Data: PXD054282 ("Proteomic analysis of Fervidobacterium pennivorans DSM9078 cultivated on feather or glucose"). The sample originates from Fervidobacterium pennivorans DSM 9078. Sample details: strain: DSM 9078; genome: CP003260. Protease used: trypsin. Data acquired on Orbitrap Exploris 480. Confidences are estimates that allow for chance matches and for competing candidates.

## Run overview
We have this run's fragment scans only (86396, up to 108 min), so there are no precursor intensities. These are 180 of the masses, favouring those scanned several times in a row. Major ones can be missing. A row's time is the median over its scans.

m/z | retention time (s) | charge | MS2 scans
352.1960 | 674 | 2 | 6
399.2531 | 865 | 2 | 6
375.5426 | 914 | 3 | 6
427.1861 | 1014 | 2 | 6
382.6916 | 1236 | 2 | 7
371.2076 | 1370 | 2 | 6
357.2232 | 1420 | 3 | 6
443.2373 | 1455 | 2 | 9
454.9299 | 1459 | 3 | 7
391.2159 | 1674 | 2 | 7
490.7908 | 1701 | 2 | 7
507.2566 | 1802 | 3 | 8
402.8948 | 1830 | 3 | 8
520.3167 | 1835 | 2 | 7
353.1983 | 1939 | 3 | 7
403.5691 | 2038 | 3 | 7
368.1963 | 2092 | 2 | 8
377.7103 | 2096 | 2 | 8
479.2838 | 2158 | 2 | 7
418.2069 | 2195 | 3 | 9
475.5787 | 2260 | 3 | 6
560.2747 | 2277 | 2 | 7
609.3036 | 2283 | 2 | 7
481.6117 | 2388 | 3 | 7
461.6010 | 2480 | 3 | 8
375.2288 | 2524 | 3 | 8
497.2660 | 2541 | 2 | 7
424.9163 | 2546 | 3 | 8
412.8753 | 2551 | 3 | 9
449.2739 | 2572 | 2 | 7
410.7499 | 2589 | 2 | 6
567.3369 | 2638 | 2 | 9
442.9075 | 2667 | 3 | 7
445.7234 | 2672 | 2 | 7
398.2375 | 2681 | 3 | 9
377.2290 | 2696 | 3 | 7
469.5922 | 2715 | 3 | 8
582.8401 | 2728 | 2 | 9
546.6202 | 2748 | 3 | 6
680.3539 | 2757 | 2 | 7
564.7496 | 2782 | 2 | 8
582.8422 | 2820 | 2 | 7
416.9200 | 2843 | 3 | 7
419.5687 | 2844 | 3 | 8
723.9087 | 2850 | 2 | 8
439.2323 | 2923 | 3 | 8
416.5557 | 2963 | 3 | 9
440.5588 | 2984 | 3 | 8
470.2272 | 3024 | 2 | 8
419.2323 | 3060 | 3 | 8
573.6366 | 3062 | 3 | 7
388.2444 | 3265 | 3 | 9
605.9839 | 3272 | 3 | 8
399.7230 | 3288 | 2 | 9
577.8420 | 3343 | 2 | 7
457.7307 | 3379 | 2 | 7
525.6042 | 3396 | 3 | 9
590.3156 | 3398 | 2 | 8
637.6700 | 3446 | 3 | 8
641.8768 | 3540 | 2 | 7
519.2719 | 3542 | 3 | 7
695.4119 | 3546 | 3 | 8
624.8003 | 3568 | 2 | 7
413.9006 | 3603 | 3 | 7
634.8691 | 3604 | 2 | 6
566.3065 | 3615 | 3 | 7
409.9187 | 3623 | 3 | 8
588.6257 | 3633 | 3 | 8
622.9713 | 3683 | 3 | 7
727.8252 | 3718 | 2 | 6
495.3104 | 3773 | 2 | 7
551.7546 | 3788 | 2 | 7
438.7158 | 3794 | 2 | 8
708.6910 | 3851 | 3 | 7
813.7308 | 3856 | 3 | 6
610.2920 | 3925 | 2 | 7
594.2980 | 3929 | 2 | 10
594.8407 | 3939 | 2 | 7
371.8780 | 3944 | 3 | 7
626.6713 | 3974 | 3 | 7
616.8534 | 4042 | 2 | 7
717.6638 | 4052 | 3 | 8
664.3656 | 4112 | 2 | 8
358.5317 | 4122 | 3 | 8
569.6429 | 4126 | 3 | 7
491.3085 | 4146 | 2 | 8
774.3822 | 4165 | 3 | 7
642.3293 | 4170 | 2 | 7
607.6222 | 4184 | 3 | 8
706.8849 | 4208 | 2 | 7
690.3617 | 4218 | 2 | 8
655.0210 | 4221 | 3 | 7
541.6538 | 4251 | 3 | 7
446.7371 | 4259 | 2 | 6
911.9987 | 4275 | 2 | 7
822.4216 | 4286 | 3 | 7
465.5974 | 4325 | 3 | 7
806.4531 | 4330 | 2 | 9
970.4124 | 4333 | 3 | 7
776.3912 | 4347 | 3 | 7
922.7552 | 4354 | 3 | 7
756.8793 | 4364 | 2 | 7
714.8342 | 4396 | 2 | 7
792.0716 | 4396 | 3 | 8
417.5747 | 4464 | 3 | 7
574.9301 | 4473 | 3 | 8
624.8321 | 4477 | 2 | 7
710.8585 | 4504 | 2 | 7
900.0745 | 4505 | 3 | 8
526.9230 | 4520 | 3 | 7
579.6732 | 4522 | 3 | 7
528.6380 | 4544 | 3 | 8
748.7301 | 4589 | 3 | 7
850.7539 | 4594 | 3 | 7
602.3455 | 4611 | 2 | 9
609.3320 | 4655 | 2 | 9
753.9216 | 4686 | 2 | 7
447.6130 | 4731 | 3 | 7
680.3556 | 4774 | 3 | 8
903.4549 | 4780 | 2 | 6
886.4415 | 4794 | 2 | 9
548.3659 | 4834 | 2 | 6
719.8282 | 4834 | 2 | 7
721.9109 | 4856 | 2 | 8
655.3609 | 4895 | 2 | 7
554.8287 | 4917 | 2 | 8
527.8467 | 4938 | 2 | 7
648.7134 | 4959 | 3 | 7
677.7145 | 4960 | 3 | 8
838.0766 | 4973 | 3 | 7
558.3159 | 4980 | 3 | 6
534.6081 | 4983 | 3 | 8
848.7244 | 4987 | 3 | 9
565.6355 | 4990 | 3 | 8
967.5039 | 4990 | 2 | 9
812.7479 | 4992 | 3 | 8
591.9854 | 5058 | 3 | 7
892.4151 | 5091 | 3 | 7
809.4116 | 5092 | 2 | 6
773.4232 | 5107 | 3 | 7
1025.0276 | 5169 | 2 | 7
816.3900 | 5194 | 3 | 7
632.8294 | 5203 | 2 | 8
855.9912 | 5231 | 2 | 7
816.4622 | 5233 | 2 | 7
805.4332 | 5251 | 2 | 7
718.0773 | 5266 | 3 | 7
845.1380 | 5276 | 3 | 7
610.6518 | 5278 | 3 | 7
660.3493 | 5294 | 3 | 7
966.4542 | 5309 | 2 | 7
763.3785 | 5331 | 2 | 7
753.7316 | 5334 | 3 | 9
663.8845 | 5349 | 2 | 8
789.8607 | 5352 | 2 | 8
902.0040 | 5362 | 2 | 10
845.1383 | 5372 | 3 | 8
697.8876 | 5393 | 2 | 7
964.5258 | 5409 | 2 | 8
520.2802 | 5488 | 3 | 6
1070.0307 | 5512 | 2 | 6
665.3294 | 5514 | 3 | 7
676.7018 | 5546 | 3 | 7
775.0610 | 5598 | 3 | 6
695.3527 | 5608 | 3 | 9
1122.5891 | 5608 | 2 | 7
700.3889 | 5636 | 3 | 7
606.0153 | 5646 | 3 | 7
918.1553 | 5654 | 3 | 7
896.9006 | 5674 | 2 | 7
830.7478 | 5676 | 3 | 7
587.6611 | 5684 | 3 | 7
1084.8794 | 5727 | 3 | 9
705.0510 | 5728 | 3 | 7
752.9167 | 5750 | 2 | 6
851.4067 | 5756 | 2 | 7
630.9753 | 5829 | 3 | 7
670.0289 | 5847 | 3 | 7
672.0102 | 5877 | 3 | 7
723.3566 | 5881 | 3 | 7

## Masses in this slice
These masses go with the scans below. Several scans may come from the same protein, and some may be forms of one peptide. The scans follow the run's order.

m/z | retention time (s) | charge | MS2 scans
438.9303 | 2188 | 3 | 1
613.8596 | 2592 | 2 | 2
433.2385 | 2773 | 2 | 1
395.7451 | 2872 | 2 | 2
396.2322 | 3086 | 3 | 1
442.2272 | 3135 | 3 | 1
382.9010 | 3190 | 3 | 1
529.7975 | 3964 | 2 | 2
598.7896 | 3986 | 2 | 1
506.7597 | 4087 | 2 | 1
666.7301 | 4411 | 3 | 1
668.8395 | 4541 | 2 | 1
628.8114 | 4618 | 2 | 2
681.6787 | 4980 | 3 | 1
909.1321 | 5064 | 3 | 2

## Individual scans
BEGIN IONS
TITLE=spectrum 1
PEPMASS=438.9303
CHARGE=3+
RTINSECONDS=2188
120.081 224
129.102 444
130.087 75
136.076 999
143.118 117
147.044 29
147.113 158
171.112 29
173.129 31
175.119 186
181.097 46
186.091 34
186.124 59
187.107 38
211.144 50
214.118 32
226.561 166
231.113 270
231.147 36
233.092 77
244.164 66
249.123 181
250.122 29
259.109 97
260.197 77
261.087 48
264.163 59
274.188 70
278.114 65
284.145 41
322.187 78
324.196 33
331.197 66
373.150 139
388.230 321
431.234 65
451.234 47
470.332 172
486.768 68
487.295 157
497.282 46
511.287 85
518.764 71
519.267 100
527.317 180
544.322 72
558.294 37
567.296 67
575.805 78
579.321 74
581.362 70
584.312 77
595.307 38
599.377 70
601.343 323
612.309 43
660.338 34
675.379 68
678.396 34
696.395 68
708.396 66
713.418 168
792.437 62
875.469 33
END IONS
Call: KKGFDVLPVSPK
How sure: 99%
Ion assignments: y1 147.113; y2 244.164; y3 331.197; y5 527.317; y5 2+ 264.163; b2 2+ 129.102; b4 2+ 231.147; b6 675.379; y1-NH3 130.087; F immonium 120.081

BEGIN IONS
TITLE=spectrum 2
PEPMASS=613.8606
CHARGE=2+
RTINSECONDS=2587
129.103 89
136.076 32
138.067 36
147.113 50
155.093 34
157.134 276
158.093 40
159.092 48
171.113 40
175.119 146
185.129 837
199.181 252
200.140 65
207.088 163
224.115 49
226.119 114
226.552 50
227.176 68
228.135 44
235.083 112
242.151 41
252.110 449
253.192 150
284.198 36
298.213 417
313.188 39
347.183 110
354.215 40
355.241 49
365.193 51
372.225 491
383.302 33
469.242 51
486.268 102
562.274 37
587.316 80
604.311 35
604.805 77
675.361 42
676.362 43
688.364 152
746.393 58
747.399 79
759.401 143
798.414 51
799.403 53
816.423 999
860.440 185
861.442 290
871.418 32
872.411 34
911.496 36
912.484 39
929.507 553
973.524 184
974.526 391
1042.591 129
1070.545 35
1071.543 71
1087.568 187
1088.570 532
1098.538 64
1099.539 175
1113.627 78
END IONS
Call: IAIIGATTNPQK
How sure: 99%
Ion assignments: y1 147.113; y3 372.225; y4 486.268; y5 587.316; y6 688.364; y7 759.401; y8 816.423; y9 929.507; y10 1042.591; y11 1113.627; b2 185.129; b3 298.213; y1-H2O 129.103; y3-H2O 354.215; y4-NH3 469.242; y8-H2O 798.414; y8-NH3 799.403; y9-H2O 911.496; y9-NH3 912.484; a2 157.134; internal-IG 171.113; internal-II-CO 199.181; internal-PQ 226.119; internal-II 227.176; internal-IGA 242.151; internal-IIG 284.198

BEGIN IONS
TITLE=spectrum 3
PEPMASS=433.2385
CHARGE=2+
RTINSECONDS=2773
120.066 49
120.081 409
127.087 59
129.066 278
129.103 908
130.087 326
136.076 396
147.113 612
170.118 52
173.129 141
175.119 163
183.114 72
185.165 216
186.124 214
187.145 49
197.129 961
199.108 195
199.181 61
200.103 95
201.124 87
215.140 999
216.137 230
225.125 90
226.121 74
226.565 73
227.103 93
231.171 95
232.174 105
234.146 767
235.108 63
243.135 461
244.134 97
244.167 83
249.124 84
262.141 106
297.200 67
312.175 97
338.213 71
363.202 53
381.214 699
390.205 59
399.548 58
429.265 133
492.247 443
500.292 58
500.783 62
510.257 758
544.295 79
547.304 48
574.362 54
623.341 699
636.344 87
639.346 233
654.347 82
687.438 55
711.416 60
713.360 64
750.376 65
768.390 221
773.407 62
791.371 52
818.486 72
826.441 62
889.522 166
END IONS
Call: EIIEFSK
How sure: 85%
Ion assignments: y1 147.113; y2 234.146; y3 381.214; y4 510.257; y5 623.341; y5 2+ 312.175; b2 243.135; y1-H2O 129.103; y1-NH3 130.087; y2-H2O 216.137; y3-H2O 363.202; y4-H2O 492.247; b2-H2O 225.125; a2 215.140; internal-FS 235.108; internal-IEF 390.205; F immonium 120.081

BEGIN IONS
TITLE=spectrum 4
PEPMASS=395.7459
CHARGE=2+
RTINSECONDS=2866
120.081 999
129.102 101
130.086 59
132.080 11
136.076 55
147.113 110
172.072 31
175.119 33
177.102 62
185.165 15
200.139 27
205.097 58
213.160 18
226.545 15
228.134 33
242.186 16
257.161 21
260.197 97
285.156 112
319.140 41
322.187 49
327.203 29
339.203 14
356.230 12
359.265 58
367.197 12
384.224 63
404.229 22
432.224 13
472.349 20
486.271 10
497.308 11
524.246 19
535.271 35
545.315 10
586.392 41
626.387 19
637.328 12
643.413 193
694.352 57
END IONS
Call: FGNIVLK
How sure: 99%
Ion assignments: y1 147.113; y2 260.197; y3 359.265; y4 472.349; y5 586.392; y6 643.413; b2 205.097; b3 319.140; b4 432.224; y1-H2O 129.102; y1-NH3 130.086; y2-H2O 242.186; y6-NH3 626.387; a2 177.102; a4 404.229; internal-GN 172.072; internal-IV-CO 185.165; internal-NI-CO 200.139; internal-IV 213.160; internal-NI 228.134; internal-GNI 285.156; internal-NIV 327.203; internal-GNIV 384.224; F immonium 120.081

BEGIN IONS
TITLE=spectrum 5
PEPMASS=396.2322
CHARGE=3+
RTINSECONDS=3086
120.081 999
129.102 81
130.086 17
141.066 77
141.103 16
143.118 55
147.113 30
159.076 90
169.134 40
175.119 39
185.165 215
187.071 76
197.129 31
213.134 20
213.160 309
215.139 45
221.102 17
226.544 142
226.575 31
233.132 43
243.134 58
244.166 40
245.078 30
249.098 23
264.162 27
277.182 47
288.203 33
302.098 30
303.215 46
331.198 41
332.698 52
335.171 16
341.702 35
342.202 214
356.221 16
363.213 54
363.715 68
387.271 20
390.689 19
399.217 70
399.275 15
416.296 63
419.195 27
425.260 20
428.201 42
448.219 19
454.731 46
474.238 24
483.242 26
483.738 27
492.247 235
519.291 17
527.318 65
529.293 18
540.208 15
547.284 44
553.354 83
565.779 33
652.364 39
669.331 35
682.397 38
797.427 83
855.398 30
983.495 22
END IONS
Against scan 1, this peptide measures about 128.09 Da lighter. Shared peaks include that scan's y1, y2, y3, y5 and y5 2+. Moved by the same mass: that scan's b6 to 547.284 (b5 here).
Call: KGFDVLPVSPK
How sure: 99%
Ion assignments: y1 147.113; y2 244.166; y3 331.198; y5 527.318; y5 2+ 264.162; b4 448.219; b5 547.284; y1-H2O 129.102; y1-NH3 130.086; a5 519.291; internal-GFDV 419.195; F immonium 120.081

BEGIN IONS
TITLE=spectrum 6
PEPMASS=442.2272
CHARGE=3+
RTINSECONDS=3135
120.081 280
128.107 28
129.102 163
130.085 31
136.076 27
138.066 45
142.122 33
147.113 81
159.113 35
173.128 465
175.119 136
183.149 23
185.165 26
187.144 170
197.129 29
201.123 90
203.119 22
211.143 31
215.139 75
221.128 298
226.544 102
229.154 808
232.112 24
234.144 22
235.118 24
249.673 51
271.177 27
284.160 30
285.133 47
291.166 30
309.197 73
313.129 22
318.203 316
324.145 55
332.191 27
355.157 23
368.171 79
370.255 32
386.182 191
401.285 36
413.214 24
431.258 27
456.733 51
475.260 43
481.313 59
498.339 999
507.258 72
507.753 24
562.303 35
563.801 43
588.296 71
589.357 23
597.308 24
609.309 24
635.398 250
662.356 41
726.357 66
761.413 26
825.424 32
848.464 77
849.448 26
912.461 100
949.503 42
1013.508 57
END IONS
Call: KFWFQPGAESK
How sure: 40%
Ion assignments: y1 147.113; y2 234.144; y6 588.296; b4 609.309; y1-H2O 129.102; y1-NH3 130.085; F immonium 120.081
Further peaks fit a co-eluting peptide: TVITSVEM[Oxidation]FRK/3 at m/z 442.91, with b2 201.123; y5 726.357; y6 825.424; y7 912.461; y8 1013.508

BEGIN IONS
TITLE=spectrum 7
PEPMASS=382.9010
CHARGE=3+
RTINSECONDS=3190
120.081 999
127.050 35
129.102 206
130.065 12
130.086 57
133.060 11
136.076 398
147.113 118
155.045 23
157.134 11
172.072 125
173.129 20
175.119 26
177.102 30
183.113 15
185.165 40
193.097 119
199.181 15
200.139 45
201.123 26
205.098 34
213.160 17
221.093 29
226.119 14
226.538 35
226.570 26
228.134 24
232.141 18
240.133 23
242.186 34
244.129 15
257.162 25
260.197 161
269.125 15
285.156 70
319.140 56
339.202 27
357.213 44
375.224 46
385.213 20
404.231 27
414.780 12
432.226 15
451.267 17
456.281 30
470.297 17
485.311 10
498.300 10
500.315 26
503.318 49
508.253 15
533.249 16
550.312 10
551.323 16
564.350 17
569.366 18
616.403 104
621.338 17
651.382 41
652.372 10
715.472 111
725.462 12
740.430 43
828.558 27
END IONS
Against scan 4, this peptide measures about 356.20 Da heavier. Recurring here: scan 4's b2, b3, b4, y1 and y2. Moved by the same mass: that scan's y3 to 715.472 (y6 here), y4 to 828.558 (y7 here).
Call: FGNIVLKDLK
How sure: 99%
Ion assignments: y1 147.113; y2 260.197; y3 375.224; y4 503.318; y5 616.403; y6 715.472; y7 828.558; y7 2+ 414.780; y9 2+ 500.315; b2 205.098; b3 319.140; b4 432.226; y1-H2O 129.102; y1-NH3 130.086; y2-H2O 242.186; y3-H2O 357.213; y4-H2O 485.311; a2 177.102; a4 404.231; internal-GN 172.072; internal-IV-CO 185.165; internal-NI-CO 200.139; internal-IV 213.160; internal-NI 228.134; internal-KD 244.129; internal-GNI 285.156; internal-VLKD 456.281; internal-LKDL 470.297; F immonium 120.081

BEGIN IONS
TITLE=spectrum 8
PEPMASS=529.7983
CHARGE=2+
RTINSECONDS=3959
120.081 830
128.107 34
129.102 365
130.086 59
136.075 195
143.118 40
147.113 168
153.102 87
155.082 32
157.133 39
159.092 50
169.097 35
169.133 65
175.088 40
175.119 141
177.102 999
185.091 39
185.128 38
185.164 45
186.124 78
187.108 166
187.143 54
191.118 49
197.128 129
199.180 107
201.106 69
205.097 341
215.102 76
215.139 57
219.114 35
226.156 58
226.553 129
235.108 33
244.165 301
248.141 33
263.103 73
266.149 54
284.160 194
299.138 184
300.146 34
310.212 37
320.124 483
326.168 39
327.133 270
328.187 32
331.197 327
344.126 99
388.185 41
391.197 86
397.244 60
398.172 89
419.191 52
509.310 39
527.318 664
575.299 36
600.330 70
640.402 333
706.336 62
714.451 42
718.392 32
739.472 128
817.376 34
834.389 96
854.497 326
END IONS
Relative to scan 5, this peptide measures about 128.09 Da lighter. The peaks in common include that scan's y1, y2, y3 and y5. Moved by the same mass: scan 5's b4 to 320.124 (b3 here), b5 to 419.191 (b4 here).
Call: GFDVLPVSPK
How sure: 99%
Ion assignments: y1 147.113; y2 244.165; y3 331.197; y5 527.318; y6 640.402; y7 739.472; y8 854.497; b2 205.097; b3 320.124; b4 419.191; y1-H2O 129.102; y1-NH3 130.086; y2-H2O 226.156; y5-H2O 509.310; a2 177.102; a4 391.197; internal-VS-H2O 169.097; internal-PV-CO 169.133; internal-SP 185.091; internal-VS 187.108; internal-PV 197.128; internal-DV 215.102; internal-FD-CO 235.108; internal-FD 263.103; internal-PVS-H2O 266.149; internal-PVS 284.160; internal-VLP 310.212; internal-DVL 328.187; internal-LPVS 397.244; F immonium 120.081

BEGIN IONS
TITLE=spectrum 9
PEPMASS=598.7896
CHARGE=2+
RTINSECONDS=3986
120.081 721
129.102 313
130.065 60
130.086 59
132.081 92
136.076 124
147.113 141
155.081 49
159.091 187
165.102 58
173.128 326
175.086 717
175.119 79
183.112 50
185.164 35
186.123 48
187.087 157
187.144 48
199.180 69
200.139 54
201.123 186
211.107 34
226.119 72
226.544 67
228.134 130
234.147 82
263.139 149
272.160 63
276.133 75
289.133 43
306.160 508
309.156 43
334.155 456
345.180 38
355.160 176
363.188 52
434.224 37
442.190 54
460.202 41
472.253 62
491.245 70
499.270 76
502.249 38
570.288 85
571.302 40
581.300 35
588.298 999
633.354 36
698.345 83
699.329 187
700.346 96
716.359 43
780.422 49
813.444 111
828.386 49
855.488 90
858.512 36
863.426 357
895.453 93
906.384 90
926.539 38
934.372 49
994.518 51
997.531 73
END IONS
Call: FWFQPGAESK
How sure: 99%
Ion assignments: y1 147.113; y2 234.147; y3 363.188; y4 434.224; y5 491.245; y6 588.298; y7 716.359; y8 863.426; b2 334.155; y1-H2O 129.102; y1-NH3 130.086; y3-H2O 345.180; y6-H2O 570.288; y7-H2O 698.345; y7-NH3 699.329; a2 306.160; internal-PG 155.081; internal-QP 226.119; internal-FQ 276.133; internal-PGAE 355.160; internal-PGAES 442.190; F immonium 120.081; W immonium 159.091

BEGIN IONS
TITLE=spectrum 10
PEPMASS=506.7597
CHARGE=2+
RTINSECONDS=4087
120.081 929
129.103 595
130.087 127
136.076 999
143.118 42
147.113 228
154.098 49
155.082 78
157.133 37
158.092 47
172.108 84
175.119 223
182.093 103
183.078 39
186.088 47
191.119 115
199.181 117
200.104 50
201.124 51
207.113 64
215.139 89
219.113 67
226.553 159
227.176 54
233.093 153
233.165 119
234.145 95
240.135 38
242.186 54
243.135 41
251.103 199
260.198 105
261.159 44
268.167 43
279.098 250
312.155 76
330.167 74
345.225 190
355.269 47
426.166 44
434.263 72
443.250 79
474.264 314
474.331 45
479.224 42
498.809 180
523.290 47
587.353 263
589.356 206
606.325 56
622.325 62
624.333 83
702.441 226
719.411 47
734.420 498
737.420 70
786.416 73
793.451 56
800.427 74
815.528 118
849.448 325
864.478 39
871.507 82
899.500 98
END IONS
Call: YDFIEGIR
How sure: 99%
Ion assignments: y1 175.119; y3 345.225; y4 474.264; y5 587.353; y6 734.420; y7 849.448; b2 279.098; b3 426.166; y1-NH3 158.092; a2 251.103; internal-IE-CO 215.139; internal-FI-CO 233.165; internal-IE 243.135; internal-FI 261.159; F immonium 120.081; Y immonium 136.076

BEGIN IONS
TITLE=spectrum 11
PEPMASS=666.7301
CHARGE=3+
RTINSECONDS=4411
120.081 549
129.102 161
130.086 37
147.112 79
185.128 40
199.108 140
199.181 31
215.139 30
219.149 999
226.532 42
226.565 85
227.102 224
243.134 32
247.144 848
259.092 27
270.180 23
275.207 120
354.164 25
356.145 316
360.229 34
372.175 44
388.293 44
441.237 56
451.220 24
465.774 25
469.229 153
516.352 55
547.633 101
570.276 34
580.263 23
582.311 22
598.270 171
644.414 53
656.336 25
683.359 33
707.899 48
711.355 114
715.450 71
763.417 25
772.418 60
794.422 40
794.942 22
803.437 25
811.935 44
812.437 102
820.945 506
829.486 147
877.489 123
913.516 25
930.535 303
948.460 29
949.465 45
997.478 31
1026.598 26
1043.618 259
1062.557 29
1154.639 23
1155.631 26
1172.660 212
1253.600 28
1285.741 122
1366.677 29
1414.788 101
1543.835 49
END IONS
Call: no reliable match
Part of the spectrum fits: FVIPEELELTNAQQIKK/3 at m/z 667.37, with y1 147.112; b2 247.144; y2 275.207; b3 360.229; y3 388.293; y4 516.352; y6 715.450; y7 829.486; y8 930.535; y9 1043.618; y10 1172.660; y11 1285.741; y12 1414.788; y13 1543.835

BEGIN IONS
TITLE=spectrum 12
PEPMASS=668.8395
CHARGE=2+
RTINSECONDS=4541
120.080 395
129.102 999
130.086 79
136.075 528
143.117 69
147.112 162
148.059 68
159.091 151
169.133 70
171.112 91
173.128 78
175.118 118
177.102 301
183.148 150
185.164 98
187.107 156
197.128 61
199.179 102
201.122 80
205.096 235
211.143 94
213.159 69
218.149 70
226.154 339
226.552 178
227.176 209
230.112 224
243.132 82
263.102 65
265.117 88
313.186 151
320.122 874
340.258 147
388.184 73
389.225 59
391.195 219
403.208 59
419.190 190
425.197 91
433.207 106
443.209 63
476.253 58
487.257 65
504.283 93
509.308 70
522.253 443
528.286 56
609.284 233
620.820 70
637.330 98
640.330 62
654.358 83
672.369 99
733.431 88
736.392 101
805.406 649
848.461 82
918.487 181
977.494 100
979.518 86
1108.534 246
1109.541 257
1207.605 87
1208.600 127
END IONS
Relative to scan 8, this peptide measures about 278.08 Da heavier. Recurring here: that scan's b2, b3 and b4. Moved by the same mass: that scan's y1 to 425.197 (y3 here), y2 to 522.253 (y4 here), y3 to 609.284 (y5 here), y5 to 805.406 (y7 here), y6 to 918.487 (y8 here).
Call: GFDVLPVSPKYD
How sure: 99%
Ion assignments: y3 425.197; y4 522.253; y5 609.284; y7 805.406; y7 2+ 403.208; y8 918.487; y11 2+ 640.330; b2 205.096; b3 320.122; b4 419.190; a2 177.102; a4 391.195; internal-SPK 313.186; internal-PVSPK 509.308; internal-PVSPKY 672.369; F immonium 120.080; Y immonium 136.075

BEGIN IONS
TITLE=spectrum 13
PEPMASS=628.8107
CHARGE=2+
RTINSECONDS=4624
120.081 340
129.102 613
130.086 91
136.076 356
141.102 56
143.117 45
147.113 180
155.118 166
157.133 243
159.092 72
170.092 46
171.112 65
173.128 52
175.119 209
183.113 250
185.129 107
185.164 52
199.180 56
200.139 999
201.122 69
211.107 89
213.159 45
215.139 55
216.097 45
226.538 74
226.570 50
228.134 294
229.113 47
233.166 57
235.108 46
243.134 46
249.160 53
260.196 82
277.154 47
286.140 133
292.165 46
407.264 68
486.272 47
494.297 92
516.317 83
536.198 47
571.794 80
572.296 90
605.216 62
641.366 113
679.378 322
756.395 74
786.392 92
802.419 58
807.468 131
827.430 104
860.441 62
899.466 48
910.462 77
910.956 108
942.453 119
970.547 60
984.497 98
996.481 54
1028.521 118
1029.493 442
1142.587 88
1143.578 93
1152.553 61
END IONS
Call: NLSDADFSFIK
How sure: 99%
Ion assignments: y1 147.113; y2 260.196; y3 407.264; y4 494.297; y5 641.366; y6 756.395; y7 827.430; y8 942.453; y9 1029.493; y10 1142.587; y10 2+ 571.794; b2 228.134; y1-H2O 129.102; y1-NH3 130.086; b2-NH3 211.107; a2 200.139; F immonium 120.081; y10 2+ iso1 572.296

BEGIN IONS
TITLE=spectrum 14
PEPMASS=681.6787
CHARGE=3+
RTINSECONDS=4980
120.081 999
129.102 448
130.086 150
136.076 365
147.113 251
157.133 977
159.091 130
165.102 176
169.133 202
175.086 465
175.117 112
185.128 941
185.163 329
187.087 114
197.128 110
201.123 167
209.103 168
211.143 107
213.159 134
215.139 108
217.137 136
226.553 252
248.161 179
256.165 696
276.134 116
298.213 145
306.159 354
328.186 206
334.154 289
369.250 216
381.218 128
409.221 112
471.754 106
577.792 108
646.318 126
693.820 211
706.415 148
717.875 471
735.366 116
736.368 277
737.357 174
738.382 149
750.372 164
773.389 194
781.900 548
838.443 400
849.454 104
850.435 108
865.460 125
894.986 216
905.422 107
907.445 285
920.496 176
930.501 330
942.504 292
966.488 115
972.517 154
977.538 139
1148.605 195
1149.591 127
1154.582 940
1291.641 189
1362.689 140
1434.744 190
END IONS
Compared with scan 9, this peptide measures about 846.45 Da heavier. Recurring here: scan 9's b2 and y1. Moved by the same mass: that scan's y6 to 1434.744 (y13 here).
Call: FWFQPGAESKEIIEFSK
How sure: 90%
Ion assignments: y1 147.113; y7 865.460; y13 1434.744; y13 2+ 717.875; y14 2+ 781.900; b2 334.154; y1-H2O 129.102; y1-NH3 130.086; y14-NH3 2+ 773.389; a2 306.159; F immonium 120.081; W immonium 159.091
Further peaks fit a co-eluting peptide: ALALISIAHPDFRDYLTK/3 at m/z 682.04, with b2 185.128; y2 248.161; b3 256.165; b4 369.250; y7 942.504; y9 1154.582; y10 1291.641

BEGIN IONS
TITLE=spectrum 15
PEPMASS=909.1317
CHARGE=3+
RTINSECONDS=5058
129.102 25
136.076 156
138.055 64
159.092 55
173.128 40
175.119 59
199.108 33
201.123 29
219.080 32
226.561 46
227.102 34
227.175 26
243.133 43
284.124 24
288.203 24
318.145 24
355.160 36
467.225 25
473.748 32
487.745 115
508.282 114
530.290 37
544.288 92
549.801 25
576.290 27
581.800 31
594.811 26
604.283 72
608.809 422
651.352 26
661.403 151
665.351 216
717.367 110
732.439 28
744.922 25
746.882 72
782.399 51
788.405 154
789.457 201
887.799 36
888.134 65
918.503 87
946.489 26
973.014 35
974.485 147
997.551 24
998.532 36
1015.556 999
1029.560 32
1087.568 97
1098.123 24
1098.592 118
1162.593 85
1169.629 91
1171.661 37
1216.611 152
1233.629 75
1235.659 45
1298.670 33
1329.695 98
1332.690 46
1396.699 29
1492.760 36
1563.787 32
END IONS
Call: none found

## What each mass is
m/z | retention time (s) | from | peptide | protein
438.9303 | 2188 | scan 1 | KKGFDVLPVSPK | CoA-binding protein (H9UC01)
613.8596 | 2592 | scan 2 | IAIIGATTNPQK | CoA-binding protein (H9UC01)
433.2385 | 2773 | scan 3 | EIIEFSK | CoA-binding protein (H9UC01)
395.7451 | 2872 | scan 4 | FGNIVLK | CoA-binding protein (H9UC01)
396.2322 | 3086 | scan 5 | KGFDVLPVSPK | CoA-binding protein (H9UC01)
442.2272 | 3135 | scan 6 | KFWFQPGAESK (only a guess) | CoA-binding protein (H9UC01), if the peptide is right
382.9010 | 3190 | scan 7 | FGNIVLKDLK | CoA-binding protein (H9UC01)
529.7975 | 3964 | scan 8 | GFDVLPVSPK | CoA-binding protein (H9UC01)
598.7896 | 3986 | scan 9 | FWFQPGAESK | CoA-binding protein (H9UC01)
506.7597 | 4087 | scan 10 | YDFIEGIR | CoA-binding protein (H9UC01)
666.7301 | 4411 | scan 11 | unassigned | -
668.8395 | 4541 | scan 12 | GFDVLPVSPKYD | CoA-binding protein (H9UC01)
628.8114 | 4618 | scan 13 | NLSDADFSFIK | CoA-binding protein (H9UC01)
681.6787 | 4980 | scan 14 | FWFQPGAESKEIIEFSK | CoA-binding protein (H9UC01)
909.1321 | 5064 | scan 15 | unassigned | -

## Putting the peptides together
- Scans 1, 2, 3, 4, 5, 7, 8, 9, 10, 12, 13 and 14: 12 peptides of CoA-binding protein (Ferpe_0933, H9UC01). These scans cover residues 11-52 and 91-118 of its 126 residues. Scan 6 may belong here too.